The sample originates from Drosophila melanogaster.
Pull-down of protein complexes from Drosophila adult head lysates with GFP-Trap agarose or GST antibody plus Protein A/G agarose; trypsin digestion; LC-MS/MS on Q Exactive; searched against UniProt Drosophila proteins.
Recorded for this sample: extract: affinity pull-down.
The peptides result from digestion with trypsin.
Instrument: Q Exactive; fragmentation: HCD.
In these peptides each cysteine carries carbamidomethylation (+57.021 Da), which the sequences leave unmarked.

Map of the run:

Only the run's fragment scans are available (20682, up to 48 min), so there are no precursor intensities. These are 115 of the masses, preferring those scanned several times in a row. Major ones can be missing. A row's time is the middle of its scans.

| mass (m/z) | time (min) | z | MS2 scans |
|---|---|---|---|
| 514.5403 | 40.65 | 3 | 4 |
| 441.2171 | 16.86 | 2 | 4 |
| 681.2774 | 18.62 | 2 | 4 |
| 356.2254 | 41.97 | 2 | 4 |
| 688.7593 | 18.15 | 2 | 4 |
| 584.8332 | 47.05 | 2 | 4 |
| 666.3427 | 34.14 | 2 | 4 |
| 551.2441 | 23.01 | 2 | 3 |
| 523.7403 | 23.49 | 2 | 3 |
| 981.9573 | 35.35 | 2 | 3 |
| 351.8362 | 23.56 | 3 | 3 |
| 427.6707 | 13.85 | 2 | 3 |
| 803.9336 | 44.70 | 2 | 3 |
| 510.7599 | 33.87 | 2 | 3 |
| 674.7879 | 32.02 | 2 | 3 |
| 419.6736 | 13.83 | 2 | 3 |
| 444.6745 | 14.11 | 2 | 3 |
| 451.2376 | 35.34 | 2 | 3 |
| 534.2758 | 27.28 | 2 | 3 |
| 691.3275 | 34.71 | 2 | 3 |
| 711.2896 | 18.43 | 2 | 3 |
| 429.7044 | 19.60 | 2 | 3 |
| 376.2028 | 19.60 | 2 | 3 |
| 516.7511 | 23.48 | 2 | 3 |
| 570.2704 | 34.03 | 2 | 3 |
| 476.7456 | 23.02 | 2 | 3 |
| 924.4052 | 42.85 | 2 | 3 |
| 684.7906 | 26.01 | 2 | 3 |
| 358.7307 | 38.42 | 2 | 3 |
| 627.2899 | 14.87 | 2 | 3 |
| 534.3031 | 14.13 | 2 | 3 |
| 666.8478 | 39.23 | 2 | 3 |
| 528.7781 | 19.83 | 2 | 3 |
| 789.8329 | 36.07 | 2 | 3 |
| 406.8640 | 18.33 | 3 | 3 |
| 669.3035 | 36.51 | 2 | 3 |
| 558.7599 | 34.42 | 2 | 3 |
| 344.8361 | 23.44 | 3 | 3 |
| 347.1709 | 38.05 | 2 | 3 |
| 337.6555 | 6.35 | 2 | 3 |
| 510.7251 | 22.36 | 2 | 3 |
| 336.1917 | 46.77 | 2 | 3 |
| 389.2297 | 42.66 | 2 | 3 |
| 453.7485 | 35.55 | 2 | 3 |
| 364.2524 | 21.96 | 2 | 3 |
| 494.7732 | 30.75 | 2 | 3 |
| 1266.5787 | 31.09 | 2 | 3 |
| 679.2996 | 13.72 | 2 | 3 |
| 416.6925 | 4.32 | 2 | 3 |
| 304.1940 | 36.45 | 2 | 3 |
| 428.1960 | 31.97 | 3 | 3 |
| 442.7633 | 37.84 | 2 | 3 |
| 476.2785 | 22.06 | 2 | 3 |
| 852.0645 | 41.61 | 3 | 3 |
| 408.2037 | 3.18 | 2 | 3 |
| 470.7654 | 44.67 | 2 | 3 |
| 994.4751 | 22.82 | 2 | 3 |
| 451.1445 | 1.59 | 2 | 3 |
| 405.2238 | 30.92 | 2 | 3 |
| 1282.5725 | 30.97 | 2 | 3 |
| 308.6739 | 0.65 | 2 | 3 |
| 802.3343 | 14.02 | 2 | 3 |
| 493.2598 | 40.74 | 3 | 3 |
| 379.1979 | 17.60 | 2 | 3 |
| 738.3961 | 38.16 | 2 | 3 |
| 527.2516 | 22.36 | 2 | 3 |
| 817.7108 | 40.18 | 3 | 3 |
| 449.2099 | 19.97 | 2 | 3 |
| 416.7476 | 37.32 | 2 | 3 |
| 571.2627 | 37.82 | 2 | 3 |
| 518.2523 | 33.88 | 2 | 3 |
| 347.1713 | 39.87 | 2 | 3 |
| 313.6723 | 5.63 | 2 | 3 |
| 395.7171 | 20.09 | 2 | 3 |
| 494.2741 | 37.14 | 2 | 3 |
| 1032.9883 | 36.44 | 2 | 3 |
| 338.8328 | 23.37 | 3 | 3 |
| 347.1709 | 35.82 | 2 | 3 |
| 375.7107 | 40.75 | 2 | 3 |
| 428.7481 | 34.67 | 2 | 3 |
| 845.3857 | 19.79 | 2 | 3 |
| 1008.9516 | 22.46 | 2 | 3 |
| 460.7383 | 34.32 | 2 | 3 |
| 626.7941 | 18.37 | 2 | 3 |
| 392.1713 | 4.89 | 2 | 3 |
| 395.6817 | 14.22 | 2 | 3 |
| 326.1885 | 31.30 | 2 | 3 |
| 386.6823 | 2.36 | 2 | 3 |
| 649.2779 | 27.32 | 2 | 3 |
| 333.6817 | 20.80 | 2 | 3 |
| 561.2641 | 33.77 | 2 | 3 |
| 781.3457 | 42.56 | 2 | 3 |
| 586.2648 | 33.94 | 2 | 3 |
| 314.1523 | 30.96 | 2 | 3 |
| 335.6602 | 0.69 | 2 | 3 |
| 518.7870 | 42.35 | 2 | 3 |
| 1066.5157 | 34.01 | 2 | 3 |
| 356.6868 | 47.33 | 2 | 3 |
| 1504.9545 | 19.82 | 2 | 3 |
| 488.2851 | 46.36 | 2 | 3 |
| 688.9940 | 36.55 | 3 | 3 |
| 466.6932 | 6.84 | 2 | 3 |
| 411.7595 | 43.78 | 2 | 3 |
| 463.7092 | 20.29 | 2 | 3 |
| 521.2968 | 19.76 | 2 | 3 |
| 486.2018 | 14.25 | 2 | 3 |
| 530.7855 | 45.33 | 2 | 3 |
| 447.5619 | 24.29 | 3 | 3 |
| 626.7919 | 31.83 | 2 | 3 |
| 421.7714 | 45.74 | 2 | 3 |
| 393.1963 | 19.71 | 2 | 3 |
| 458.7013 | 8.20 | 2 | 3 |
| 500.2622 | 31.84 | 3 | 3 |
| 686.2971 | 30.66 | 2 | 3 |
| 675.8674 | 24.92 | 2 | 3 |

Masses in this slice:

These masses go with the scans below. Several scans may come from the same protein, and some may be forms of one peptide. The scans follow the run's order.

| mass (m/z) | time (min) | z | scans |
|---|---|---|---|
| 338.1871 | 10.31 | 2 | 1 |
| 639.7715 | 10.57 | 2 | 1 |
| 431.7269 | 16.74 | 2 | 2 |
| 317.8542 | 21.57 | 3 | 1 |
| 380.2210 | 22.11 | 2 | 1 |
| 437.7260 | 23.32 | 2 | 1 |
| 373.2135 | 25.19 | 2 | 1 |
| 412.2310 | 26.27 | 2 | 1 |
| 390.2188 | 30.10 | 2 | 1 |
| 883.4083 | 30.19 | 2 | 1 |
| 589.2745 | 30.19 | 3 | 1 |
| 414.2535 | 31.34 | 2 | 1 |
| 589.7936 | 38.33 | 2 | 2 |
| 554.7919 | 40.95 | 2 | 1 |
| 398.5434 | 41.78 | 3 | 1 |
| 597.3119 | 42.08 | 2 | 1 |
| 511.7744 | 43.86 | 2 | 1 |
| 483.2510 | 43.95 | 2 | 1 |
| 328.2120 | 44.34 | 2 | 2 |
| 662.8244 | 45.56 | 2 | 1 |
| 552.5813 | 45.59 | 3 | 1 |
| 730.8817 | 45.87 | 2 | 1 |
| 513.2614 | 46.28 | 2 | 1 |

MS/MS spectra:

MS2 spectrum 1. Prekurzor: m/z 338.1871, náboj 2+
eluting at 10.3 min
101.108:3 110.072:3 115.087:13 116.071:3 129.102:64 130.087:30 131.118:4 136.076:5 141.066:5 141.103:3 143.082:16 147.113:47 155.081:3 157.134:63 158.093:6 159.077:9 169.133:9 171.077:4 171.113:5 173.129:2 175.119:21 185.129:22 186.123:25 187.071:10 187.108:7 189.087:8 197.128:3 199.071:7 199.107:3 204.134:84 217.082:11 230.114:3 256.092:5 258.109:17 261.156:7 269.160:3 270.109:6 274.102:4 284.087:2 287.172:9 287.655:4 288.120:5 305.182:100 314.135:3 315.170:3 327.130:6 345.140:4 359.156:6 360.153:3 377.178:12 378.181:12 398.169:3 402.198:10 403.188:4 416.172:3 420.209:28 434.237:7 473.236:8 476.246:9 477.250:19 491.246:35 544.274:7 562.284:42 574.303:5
Peak identities:
mz,ion
147.113,y1
204.134,y2
305.182,y3
420.209,y4
491.246,y5
562.284,y6
185.129,b2
129.102,y1-18
130.087,y1-17
186.123,y2-18
187.108,y2-17
287.172,y3-18
402.198,y4-18
473.236,y5-18
544.274,y6-18
157.134,a2
115.087,AA-28 internal
141.066,TG-18 internal
143.082,AA internal
159.077,TG internal
187.071,AD internal
189.087,DT-28 internal
199.071,DT-18 internal
217.082,DT internal
256.092,DTG-18 internal
258.109,AAD internal
270.109,ADT-18 internal
274.102,DTG internal
288.120,ADT internal
345.140,ADTG internal
359.156,AADT internal
101.108,imm(K)
Top candidate: LAADTGK, high

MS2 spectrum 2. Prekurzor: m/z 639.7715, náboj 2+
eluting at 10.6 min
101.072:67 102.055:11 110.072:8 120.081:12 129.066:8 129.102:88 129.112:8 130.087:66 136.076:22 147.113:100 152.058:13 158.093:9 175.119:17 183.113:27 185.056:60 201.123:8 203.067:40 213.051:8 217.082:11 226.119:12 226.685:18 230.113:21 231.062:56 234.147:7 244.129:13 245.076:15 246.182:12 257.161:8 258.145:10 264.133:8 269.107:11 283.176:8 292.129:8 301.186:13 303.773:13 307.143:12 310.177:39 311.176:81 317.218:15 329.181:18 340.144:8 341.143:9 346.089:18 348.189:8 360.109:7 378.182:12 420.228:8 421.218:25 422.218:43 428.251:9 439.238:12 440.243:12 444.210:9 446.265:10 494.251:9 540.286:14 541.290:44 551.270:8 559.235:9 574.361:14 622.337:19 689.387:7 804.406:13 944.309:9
Peak identities:
mz,ion
147.113,y1
246.182,y2
317.218,y3
446.265,y4
574.361,y5
689.387,y6
804.406,y7
231.062,b2
346.089,b3
129.102,y1-18
130.087,y1-17
428.251,y4-18
213.051,b2-18
944.309,b8-18
203.067,a2
329.181,KEA internal
444.210,DKEA internal
102.055,imm(E)
Top candidate: DDDEDDKEAVK, very high

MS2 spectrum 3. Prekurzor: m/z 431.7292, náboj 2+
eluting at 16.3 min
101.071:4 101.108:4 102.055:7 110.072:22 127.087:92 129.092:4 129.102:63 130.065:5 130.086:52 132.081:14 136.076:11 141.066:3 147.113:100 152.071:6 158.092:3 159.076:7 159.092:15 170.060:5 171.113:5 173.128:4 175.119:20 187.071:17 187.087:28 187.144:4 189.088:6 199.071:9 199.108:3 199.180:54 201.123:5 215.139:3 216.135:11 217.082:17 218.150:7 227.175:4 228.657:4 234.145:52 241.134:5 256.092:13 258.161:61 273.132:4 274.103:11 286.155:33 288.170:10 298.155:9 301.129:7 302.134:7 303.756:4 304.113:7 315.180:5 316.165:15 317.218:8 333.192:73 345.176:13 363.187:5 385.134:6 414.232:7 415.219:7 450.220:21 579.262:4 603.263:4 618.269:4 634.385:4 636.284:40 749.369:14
Peak identities:
mz,ion
147.113,y1
234.145,y2
363.187,y3
450.220,y4
579.262,y5
636.284,y6
749.369,y7
227.175,b2
129.102,y1-18
130.086,y1-17
216.135,y2-18
345.176,y3-18
618.269,y6-18
199.180,a2
256.092,GES-18 internal
274.103,GES internal
304.113,SES internal
101.108,imm(K)
102.055,imm(E)
Top candidate: IIGESESK, very high

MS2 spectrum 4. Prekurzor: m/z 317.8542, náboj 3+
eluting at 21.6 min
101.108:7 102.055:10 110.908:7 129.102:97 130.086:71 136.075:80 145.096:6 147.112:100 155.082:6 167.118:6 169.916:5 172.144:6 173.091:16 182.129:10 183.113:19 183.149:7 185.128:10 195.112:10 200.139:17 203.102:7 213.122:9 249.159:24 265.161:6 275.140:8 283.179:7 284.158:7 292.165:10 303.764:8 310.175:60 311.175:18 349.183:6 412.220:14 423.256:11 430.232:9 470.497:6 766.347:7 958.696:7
Peak identities:
mz,ion
147.112,y1
310.175,y2
423.256,y3
200.139,b2
430.232,b4
129.102,y1-18
130.086,y1-17
292.165,y2-18
182.129,b2-18
183.113,b2-17
283.179,b3-18
284.158,b3-17
412.220,b4-18
101.108,a1
172.144,a2
145.096,AT-28 internal
155.082,AT-18 internal
173.091,AT internal
102.055,imm(E)
136.075,imm(Y)
Top candidate: KATEVIYK, very high

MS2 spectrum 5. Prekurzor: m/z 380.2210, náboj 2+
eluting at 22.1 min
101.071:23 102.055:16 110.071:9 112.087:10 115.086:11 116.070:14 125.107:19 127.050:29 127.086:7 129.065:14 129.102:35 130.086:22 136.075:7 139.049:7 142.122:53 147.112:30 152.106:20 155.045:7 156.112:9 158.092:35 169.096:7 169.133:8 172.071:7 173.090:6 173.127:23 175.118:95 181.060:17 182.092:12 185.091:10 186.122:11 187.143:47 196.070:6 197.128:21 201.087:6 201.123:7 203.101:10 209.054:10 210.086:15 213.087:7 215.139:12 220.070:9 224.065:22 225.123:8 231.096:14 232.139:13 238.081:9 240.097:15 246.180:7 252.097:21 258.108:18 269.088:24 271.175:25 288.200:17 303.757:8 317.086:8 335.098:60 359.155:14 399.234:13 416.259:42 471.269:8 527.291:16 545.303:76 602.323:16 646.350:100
Peak identities:
mz,ion
175.118,y1
288.200,y2
416.259,y4
545.303,y5
646.350,y6
215.139,b2
158.092,y1-17
271.175,y2-17
399.234,y4-17
527.291,y5-18
197.128,b2-18
187.143,a2
240.097,EAG-18 internal
258.108,EAG internal
359.155,TEAG internal
102.055,imm(E)
112.087,imm(R-17)
Top candidate: ITEAGLR, high

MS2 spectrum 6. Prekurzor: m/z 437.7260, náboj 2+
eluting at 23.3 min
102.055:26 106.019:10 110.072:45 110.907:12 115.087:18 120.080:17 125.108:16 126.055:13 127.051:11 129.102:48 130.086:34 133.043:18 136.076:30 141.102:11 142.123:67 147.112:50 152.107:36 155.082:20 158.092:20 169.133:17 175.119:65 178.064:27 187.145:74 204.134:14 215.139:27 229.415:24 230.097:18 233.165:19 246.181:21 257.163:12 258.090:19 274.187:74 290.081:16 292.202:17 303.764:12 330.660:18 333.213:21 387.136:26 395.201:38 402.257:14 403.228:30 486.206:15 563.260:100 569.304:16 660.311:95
Peak identities:
mz,ion
175.119,y1
274.187,y2
403.228,y3
563.260,y4
660.311,y5
330.660,y5^2
215.139,b2
158.092,y1-17
257.163,y2-17
187.145,a2
387.136,PCE internal
102.055,imm(E)
133.043,imm(C(cam))
Top candidate: LTPCEVR, very high

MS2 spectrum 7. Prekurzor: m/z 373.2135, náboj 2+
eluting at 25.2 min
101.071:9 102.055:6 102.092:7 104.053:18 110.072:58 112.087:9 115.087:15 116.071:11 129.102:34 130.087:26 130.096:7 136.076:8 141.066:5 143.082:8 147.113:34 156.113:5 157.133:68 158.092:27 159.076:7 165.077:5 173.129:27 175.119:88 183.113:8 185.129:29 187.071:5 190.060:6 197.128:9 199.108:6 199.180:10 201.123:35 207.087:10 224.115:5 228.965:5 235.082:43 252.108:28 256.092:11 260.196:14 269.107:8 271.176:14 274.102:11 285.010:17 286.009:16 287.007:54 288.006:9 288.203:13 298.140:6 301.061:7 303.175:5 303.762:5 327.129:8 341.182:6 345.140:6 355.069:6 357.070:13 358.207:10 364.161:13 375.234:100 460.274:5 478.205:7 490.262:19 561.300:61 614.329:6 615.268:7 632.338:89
Peak identities:
mz,ion
175.119,y1
288.203,y2
375.234,y3
490.262,y4
561.300,y5
632.338,y6
185.129,b2
158.092,y1-17
271.176,y2-17
358.207,y3-17
614.329,y6-18
157.133,a2
115.087,AA-28 internal
143.082,AA internal
159.076,AD-28 internal
173.129,SL-28 internal
183.113,SL-18 internal
187.071,AD internal
201.123,SL internal
256.092,ADS-18 internal
274.102,ADS internal
345.140,AADS internal
112.087,imm(R-17)
Top candidate: IAADSLR, very high

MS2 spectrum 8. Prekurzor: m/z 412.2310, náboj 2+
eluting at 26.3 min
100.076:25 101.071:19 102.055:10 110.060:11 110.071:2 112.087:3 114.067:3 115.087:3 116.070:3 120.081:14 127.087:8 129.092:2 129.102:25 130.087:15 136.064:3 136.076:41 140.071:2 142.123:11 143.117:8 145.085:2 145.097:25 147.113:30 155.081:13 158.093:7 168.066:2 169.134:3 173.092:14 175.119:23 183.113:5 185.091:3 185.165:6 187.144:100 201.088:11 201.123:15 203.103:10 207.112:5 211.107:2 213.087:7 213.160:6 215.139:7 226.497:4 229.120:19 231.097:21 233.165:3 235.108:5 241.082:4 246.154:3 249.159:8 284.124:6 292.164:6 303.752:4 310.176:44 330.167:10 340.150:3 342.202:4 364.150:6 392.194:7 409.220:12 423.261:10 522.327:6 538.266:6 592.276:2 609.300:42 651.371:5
Relative to scan 4, the neutral mass is about 128.09 Da lighter. Shared peaks include that scan's y1, y2 and y3.
Peak identities:
mz,ion
147.113,y1
310.176,y2
423.261,y3
522.327,y4
651.371,y5
173.092,b2
129.102,y1-18
130.087,y1-17
292.164,y2-18
155.081,b2-18
284.124,b3-18
145.097,a2
330.167,TEV internal
342.202,EVI internal
102.055,imm(E)
136.076,imm(Y)
Top candidate: ATEVIYK, very high

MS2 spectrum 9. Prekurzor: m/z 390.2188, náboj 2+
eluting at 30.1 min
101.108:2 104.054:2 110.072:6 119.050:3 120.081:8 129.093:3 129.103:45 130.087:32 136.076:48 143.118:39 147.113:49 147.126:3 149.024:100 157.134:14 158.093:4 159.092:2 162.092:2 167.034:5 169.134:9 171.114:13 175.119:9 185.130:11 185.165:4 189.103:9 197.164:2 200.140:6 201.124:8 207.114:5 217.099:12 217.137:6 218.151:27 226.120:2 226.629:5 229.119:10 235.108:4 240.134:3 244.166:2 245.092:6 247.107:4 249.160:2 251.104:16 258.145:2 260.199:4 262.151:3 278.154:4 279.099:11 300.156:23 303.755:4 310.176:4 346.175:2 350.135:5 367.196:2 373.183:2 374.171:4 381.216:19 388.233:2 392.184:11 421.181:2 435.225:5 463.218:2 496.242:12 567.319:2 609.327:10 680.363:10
Peak identities:
mz,ion
147.113,y1
218.151,y2
381.216,y3
496.242,y4
609.327,y5
680.363,y6
171.114,b2
129.103,y1-18
130.087,y1-17
200.140,y2-18
201.124,y2-17
143.118,a2
300.156,ALD internal
350.135,DYA internal
392.184,LDY internal
463.218,ALDY internal
101.108,imm(K)
136.076,imm(Y)
Top candidate: VALDYAK, very high

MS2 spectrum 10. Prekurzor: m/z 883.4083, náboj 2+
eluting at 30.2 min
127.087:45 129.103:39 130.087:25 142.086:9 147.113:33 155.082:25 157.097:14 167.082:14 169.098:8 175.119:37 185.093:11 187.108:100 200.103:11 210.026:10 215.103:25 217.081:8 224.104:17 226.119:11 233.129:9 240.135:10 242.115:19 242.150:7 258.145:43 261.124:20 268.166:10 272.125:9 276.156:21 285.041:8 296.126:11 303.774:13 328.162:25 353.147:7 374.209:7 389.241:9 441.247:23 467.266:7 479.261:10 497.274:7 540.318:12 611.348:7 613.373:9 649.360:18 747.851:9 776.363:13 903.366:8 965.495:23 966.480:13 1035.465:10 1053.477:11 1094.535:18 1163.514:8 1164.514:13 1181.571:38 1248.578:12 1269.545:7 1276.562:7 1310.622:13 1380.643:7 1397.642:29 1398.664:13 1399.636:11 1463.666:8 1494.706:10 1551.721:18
Peak identities:
mz,ion
147.113,y1
276.156,y2
389.241,y3
649.360,y5
965.495,y7
1094.535,y8
1181.571,y9
1310.622,y10
1397.642,y11
1494.706,y12
747.851,y12^2
1551.721,y13
776.363,y13^2
215.103,b2
272.125,b3
129.103,y1-18
130.087,y1-17
258.145,y2-18
187.108,a2
127.087,GP-28 internal
155.082,GP internal
157.097,VG internal
167.082,PS-18 internal
185.093,PS internal
217.081,SE internal
224.104,GPS-18 internal
233.129,PY-28 internal
242.115,GPS internal
261.124,PY internal
374.209,PYI internal
Top candidate: DVGPSESECRPYIEK, very high

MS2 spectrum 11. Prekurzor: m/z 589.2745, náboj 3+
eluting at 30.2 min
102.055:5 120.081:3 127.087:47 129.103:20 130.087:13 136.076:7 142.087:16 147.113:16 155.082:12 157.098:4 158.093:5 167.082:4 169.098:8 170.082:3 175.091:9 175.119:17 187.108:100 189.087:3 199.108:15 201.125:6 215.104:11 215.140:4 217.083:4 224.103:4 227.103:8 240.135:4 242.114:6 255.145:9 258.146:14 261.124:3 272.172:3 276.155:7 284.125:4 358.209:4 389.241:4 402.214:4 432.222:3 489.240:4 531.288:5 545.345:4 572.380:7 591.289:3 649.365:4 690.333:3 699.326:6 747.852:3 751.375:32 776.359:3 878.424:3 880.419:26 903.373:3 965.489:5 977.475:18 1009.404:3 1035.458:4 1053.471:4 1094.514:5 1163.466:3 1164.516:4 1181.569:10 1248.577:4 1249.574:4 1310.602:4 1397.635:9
The same neutral mass as scan 10, in a different charge state and at about the same time. Shared peaks include that scan's y5, y7, y8, y9, y10, y11, y12^2 and y13^2.
Peak identities:
mz,ion
147.113,y1
276.155,y2
389.241,y3
649.365,y5
965.489,y7
1094.514,y8
1181.569,y9
591.289,y9^2
1310.602,y10
1397.635,y11
699.326,y11^2
747.852,y12^2
776.359,y13^2
215.104,b2
129.103,y1-18
130.087,y1-17
258.146,y2-18
187.108,a2
224.103,GPS-18 internal
242.114,GPS internal
102.055,imm(E)
136.076,imm(Y)
Top candidate: DVGPSESECRPYIEK, very high

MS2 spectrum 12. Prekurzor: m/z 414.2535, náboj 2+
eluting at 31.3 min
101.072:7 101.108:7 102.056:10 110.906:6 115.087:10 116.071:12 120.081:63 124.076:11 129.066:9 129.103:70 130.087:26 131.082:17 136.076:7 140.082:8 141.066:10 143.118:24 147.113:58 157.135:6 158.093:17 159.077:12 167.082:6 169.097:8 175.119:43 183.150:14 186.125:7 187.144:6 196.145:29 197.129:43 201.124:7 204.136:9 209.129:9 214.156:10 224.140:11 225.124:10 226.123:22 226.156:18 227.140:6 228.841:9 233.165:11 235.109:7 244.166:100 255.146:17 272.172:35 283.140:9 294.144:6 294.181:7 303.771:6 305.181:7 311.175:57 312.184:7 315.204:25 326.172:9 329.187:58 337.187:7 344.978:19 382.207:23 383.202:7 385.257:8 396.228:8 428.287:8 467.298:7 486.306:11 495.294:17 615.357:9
Peak identities:
mz,ion
147.113,y1
244.166,y2
315.204,y3
428.287,y4
329.187,b3
129.103,y1-18
130.087,y1-17
226.156,y2-18
227.140,y2-17
224.140,b2-18
225.124,b2-17
311.175,b3-18
382.207,b4-18
495.294,b5-18
101.072,a1
214.156,a2
101.108,imm(K)
Top candidate: QLSALAPK, very high

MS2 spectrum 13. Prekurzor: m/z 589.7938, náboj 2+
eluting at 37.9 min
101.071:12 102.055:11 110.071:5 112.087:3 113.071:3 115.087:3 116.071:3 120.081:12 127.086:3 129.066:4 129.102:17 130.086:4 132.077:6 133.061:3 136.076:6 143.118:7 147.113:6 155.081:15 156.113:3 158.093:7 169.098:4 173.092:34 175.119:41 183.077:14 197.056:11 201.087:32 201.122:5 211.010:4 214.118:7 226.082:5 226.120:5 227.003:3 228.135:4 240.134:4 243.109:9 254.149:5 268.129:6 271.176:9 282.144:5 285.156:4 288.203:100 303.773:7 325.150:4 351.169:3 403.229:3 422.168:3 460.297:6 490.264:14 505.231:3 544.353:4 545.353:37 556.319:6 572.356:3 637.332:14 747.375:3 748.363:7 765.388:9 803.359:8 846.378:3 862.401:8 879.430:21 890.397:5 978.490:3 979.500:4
Peak identities:
mz,ion
175.119,y1
288.203,y2
403.229,y3
490.264,y4
637.332,y5
765.388,y6
879.430,y7
978.490,y8
201.087,b2
158.093,y1-17
271.176,y2-17
747.375,y6-18
748.363,y6-17
862.401,y7-17
183.077,b2-18
282.144,b3-18
102.055,a1
173.092,a2
214.118,VN internal
243.109,NQ internal
285.156,AVN internal
101.071,imm(Q)
112.087,imm(R-17)
120.081,imm(F)
979.500,y8 isotope
Top candidate: EAVNQFSDIR, very high

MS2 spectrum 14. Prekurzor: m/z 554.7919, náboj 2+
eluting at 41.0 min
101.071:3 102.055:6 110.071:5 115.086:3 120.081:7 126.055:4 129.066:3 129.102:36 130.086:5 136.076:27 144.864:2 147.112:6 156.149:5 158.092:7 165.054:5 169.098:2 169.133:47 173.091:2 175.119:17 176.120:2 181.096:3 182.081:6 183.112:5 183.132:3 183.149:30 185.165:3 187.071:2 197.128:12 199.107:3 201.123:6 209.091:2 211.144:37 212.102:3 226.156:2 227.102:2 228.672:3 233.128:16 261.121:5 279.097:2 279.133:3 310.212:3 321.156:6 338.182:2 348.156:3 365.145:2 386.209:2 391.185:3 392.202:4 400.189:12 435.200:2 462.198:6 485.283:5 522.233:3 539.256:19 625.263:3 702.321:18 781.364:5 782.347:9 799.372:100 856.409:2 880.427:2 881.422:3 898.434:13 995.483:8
Peak identities:
mz,ion
175.119,y1
338.182,y2
539.256,y4
702.321,y5
799.372,y6
400.189,y6^2
898.434,y7
995.483,y8
211.144,b2
310.212,b3
158.092,y1-17
321.156,y2-17
435.200,y3-17
522.233,y4-17
781.364,y6-18
782.347,y6-17
391.185,y6-18^2
880.427,y7-18
183.149,a2
169.133,PV-28 internal
197.128,PV internal
233.128,PY-28 internal
261.121,PY internal
348.156,PYS internal
365.145,YSN internal
462.198,PYSN internal
625.263,PYSNY internal
136.076,imm(Y)
Top candidate: IPVPYSNYR, very high

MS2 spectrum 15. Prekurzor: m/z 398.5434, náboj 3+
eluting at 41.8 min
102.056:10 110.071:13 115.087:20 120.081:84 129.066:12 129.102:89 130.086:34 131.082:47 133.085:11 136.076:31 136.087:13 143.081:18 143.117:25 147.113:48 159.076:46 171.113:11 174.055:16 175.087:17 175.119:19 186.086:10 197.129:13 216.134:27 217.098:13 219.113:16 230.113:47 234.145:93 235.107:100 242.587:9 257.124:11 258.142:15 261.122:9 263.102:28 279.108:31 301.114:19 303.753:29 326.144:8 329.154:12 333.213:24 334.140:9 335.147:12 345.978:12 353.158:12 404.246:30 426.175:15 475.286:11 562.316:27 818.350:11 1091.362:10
Peak identities:
mz,ion
147.113,y1
234.145,y2
333.213,y3
404.246,y4
475.286,y5
562.316,y6
263.102,b2
334.140,b3
129.102,y1-18
130.086,y1-17
216.134,y2-18
235.107,a2
115.087,AA-28 internal
129.066,AG internal
131.082,SA-28 internal
143.081,AA internal
143.117,GI-28 internal
159.076,SA internal
171.113,GI internal
186.086,AGG internal
219.113,FA internal
230.113,SAA internal
257.124,AAGG internal
120.081,imm(F)
Top candidate: DFAAGGISAAVSK, very high

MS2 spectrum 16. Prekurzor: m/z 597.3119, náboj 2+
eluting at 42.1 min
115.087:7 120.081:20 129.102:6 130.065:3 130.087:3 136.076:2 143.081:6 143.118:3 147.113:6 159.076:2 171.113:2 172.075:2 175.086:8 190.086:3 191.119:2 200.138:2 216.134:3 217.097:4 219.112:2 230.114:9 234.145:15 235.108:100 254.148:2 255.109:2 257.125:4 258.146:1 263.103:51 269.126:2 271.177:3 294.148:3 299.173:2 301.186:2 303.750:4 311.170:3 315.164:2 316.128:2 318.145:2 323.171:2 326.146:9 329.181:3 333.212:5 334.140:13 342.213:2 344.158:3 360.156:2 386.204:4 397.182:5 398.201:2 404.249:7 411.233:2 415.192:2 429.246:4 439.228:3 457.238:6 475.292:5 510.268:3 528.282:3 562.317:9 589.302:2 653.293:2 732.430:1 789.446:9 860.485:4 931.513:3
Same neutral mass as scan 15, at another charge and at about the same time. Shared peaks include that scan's b2, b3, y1, y2, y3, y4, y5 and y6.
Peak identities:
mz,ion
147.113,y1
234.145,y2
333.212,y3
404.249,y4
475.292,y5
562.317,y6
732.430,y8
789.446,y9
860.485,y10
931.513,y11
263.103,b2
334.140,b3
129.102,y1-18
130.087,y1-17
216.134,y2-18
316.128,b3-18
235.108,a2
115.087,AA-28 internal
143.081,AA internal
143.118,GI-28 internal
159.076,SA internal
171.113,GI internal
191.119,FA-28 internal
219.112,FA internal
230.114,SAA internal
257.125,AAGG internal
258.146,GIS internal
299.173,AGGI internal
315.164,GGIS internal
329.181,GISA internal
120.081,imm(F)
Top candidate: DFAAGGISAAVSK, very high

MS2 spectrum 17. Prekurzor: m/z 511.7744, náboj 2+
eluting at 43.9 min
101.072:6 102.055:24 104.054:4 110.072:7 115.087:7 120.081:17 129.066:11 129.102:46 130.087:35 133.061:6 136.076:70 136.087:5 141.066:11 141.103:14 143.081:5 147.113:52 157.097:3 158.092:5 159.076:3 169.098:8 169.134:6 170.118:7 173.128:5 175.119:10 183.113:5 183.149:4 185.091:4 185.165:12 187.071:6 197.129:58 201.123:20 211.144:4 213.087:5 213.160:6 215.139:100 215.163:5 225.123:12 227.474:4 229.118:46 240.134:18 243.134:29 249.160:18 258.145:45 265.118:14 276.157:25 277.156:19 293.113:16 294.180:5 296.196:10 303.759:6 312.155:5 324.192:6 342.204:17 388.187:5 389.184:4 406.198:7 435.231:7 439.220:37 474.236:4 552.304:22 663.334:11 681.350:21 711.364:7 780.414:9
Peak identities:
mz,ion
147.113,y1
276.157,y2
439.220,y3
552.304,y4
681.350,y5
780.414,y6
243.134,b2
342.204,b3
129.102,y1-18
130.087,y1-17
258.145,y2-18
663.334,y5-18
225.123,b2-18
324.192,b3-18
102.055,a1
215.139,a2
185.165,LV-28 internal
201.123,VE-28 internal
213.160,LV internal
229.118,VE internal
249.160,LY-28 internal
265.118,YE-28 internal
277.156,LY internal
293.113,YE internal
388.187,ELY-18 internal
406.198,ELY internal
136.076,imm(Y)
Top candidate: ELVELYEK, very high

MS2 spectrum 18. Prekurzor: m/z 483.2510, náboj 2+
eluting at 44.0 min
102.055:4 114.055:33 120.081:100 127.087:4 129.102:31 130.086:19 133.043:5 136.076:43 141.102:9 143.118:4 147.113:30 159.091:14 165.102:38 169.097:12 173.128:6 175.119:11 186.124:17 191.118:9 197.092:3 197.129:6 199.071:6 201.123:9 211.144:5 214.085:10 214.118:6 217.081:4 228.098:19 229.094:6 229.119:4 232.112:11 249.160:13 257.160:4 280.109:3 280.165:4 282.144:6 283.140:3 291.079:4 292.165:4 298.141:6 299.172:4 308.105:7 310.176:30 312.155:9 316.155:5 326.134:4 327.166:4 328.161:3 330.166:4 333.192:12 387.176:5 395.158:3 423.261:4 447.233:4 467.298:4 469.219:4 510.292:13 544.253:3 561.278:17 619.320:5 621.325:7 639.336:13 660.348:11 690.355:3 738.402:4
Peak identities:
mz,ion
147.113,y1
310.176,y2
423.261,y3
510.292,y4
639.336,y5
738.402,y6
114.055,b1
228.098,b2
327.166,b3
129.102,y1-18
130.086,y1-17
292.165,y2-18
621.325,y5-18
299.172,a3
312.155,ESL-18 internal
330.166,ESL internal
102.055,imm(E)
136.076,imm(Y)
Top candidate: (ac)-ANVESLYK, very high

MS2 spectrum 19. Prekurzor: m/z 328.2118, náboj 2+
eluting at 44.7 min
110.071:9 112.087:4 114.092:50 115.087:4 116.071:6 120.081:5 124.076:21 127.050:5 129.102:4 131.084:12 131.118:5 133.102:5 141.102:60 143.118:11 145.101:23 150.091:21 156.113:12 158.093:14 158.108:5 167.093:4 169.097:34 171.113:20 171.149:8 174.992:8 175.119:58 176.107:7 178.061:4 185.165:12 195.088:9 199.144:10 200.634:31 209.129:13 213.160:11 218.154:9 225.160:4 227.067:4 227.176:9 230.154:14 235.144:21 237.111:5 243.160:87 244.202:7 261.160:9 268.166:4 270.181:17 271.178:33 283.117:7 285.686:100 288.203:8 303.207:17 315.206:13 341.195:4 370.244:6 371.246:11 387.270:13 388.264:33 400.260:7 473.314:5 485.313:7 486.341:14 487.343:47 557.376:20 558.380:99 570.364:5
Peak identities: no assignments
Top candidate: unassigned

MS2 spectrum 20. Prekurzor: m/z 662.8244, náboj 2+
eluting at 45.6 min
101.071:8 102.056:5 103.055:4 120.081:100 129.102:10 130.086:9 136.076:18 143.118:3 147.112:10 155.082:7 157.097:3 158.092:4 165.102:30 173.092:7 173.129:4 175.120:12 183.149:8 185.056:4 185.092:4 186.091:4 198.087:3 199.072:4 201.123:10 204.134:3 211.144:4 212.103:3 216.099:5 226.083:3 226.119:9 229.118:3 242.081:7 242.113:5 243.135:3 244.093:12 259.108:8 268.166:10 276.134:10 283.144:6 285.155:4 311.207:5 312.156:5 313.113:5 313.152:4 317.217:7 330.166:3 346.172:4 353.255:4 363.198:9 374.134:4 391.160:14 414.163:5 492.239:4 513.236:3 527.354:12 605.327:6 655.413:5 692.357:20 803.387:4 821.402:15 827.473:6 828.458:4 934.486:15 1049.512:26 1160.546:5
Peak identities:
mz,ion
175.120,y1
363.198,y3
492.239,y4
605.327,y5
692.357,y6
821.402,y7
934.486,y8
1049.512,y9
276.134,b2
391.160,b3
158.092,y1-17
346.172,y3-17
803.387,y7-18
1160.546,y10-17
259.108,b2-17
374.134,b3-17
173.129,SL-28 internal
201.123,SL internal
216.099,QD-28 internal
229.118,DL internal
243.135,LE internal
244.093,QD internal
312.156,LES-18 internal
330.166,LES internal
101.071,imm(Q)
102.056,imm(E)
120.081,imm(F)
Top candidate: FQDLESLESTR, very high

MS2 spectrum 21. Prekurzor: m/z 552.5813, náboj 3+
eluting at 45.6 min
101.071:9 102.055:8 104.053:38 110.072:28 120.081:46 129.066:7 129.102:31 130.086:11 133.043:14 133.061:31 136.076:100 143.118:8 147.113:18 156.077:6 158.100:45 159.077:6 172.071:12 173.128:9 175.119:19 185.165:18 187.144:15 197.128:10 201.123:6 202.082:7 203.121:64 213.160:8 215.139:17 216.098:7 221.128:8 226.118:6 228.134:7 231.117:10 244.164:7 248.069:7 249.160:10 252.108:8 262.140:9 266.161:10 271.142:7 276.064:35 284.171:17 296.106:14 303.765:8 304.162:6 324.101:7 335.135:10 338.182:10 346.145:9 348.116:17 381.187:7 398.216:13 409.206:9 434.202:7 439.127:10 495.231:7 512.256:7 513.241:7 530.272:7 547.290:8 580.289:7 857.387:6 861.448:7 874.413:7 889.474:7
Peak identities:
mz,ion
147.113,y1
284.171,y2
398.216,y3
512.256,y4
874.413,y7
231.117,b2
346.145,b3
129.102,y1-18
130.086,y1-17
266.161,y2-18
381.187,y3-17
495.231,y4-17
857.387,y7-17
203.121,a2
216.098,NT internal
228.134,LN internal
248.069,DC-28 internal
252.108,NH internal
276.064,DC internal
296.106,CY-28 internal
324.101,CY internal
439.127,DCY internal
104.053,imm(M)
110.072,imm(H)
120.081,imm(F)
133.043,imm(C(cam))
136.076,imm(Y)
Top candidate: MVDCYLNTFNNHK, very high

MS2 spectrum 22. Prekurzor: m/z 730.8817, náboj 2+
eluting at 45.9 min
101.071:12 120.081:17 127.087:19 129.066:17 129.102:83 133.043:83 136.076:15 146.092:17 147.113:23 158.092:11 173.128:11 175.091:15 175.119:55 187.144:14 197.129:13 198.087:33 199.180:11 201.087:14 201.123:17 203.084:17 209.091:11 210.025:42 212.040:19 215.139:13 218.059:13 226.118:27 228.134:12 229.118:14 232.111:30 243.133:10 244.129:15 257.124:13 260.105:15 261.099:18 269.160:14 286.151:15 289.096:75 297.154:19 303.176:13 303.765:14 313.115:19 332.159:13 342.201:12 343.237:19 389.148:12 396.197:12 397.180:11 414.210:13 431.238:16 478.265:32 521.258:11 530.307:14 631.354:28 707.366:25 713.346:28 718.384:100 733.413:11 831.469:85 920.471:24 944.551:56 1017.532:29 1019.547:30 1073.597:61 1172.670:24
Peak identities:
mz,ion
175.119,y1
303.176,y2
431.238,y3
530.307,y4
631.354,y5
718.384,y6
831.469,y7
944.551,y8
1073.597,y9
1172.670,y10
129.066,b2
289.096,b3
158.092,y1-17
286.151,y2-17
414.210,y3-17
101.071,a2
261.099,a3
342.201,VEL internal
389.148,CVE internal
133.043,imm(C(cam))
Top candidate: AGCVELLSTVQQR, very high

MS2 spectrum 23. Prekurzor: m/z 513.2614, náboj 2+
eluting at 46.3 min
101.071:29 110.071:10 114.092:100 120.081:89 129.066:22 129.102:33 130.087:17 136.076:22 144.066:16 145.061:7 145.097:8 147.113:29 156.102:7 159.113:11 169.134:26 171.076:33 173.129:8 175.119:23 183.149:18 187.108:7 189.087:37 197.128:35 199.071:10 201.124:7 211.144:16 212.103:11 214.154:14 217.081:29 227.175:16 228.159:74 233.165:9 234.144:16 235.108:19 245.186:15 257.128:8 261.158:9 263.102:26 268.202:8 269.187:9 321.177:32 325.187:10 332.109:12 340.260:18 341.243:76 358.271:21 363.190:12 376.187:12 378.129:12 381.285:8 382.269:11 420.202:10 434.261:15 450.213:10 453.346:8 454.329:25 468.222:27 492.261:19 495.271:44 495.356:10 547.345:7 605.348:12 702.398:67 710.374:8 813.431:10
Peak identities:
mz,ion
147.113,y1
234.144,y2
321.177,y3
434.261,y4
547.345,y5
217.081,b2
332.109,b3
129.102,y1-18
130.087,y1-17
199.071,b2-18
189.087,a2
376.187,DFL internal
378.129,DDF internal
120.081,imm(F)
Top candidate: TDDFLLSSK, very high

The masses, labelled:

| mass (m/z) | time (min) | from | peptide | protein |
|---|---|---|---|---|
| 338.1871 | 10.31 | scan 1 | LAADTGK | sesB |
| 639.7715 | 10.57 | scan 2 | DDDEDDKEAVK | tmn |
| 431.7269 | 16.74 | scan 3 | IIGESESK | Rpn12 |
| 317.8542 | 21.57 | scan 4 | KATEVIYK | sesB |
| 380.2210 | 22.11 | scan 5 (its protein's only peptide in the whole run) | ITEAGLR | CCKLR-17D1 (rests on one peptide) |
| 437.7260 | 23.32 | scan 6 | LTPCEVR | SmydA-1 |
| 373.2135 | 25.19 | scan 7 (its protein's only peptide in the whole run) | IAADSLR | Gip (or a close relative) (rests on one peptide) |
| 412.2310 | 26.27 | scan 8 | ATEVIYK | sesB |
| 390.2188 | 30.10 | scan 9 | VALDYAK | LManII |
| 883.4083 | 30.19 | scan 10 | DVGPSESECRPYIEK | tmn |
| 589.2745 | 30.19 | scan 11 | DVGPSESECRPYIEK | tmn |
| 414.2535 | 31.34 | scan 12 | QLSALAPK | LManII |
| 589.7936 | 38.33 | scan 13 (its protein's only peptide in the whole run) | EAVNQFSDIR | RE20049p (Q7JYA0) (rests on one peptide) |
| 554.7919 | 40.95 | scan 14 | IPVPYSNYR | LManII |
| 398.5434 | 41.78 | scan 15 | DFAAGGISAAVSK | sesB |
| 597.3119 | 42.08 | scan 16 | DFAAGGISAAVSK | sesB |
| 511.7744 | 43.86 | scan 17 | ELVELYEK | SmydA-1 |
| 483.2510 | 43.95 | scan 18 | (ac)-ANVESLYK | Rpn12 |
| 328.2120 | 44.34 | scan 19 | unlabelled | - |
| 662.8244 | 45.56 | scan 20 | FQDLESLESTR | SmydA-1 |
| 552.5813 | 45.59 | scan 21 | MVDCYLNTFNNHK | tmn |
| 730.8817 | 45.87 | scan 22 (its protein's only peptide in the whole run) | AGCVELLSTVQQR | Mpped (rests on one peptide) |
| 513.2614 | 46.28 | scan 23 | TDDFLLSSK | Cyp6a20 |

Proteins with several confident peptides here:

- Scans 1, 4, 8, 15 and 16: 4 peptides of ADP,ATP carrier protein (sesB, Q26365). These scans cover residues 26-38, 156-162 and 259-266 of its 312 residues.
- Scans 2, 10, 11 and 21: 3 peptides of RE20510p (tmn, Q8I0D4). These scans cover residues 27-41, 336-346 and 823-835 of its 952 residues.
- Scans 3 and 18: 2 peptides of 26S proteasome non-ATPase regulatory subunit 8 (Rpn12, Q9V436). These scans cover residues 2-9 and 96-103 of its 264 residues.
- Scans 6, 17 and 20: 3 peptides of GH11294p (SmydA-1, Q7K561). These scans cover residues 166-176 and 425-439 of its 513 residues.
- Scans 9, 12 and 14: 3 peptides of Alpha-mannosidase (LManII, Q8IPB7). These scans cover residues 397-404, 437-443 and 520-528 of its 1080 residues.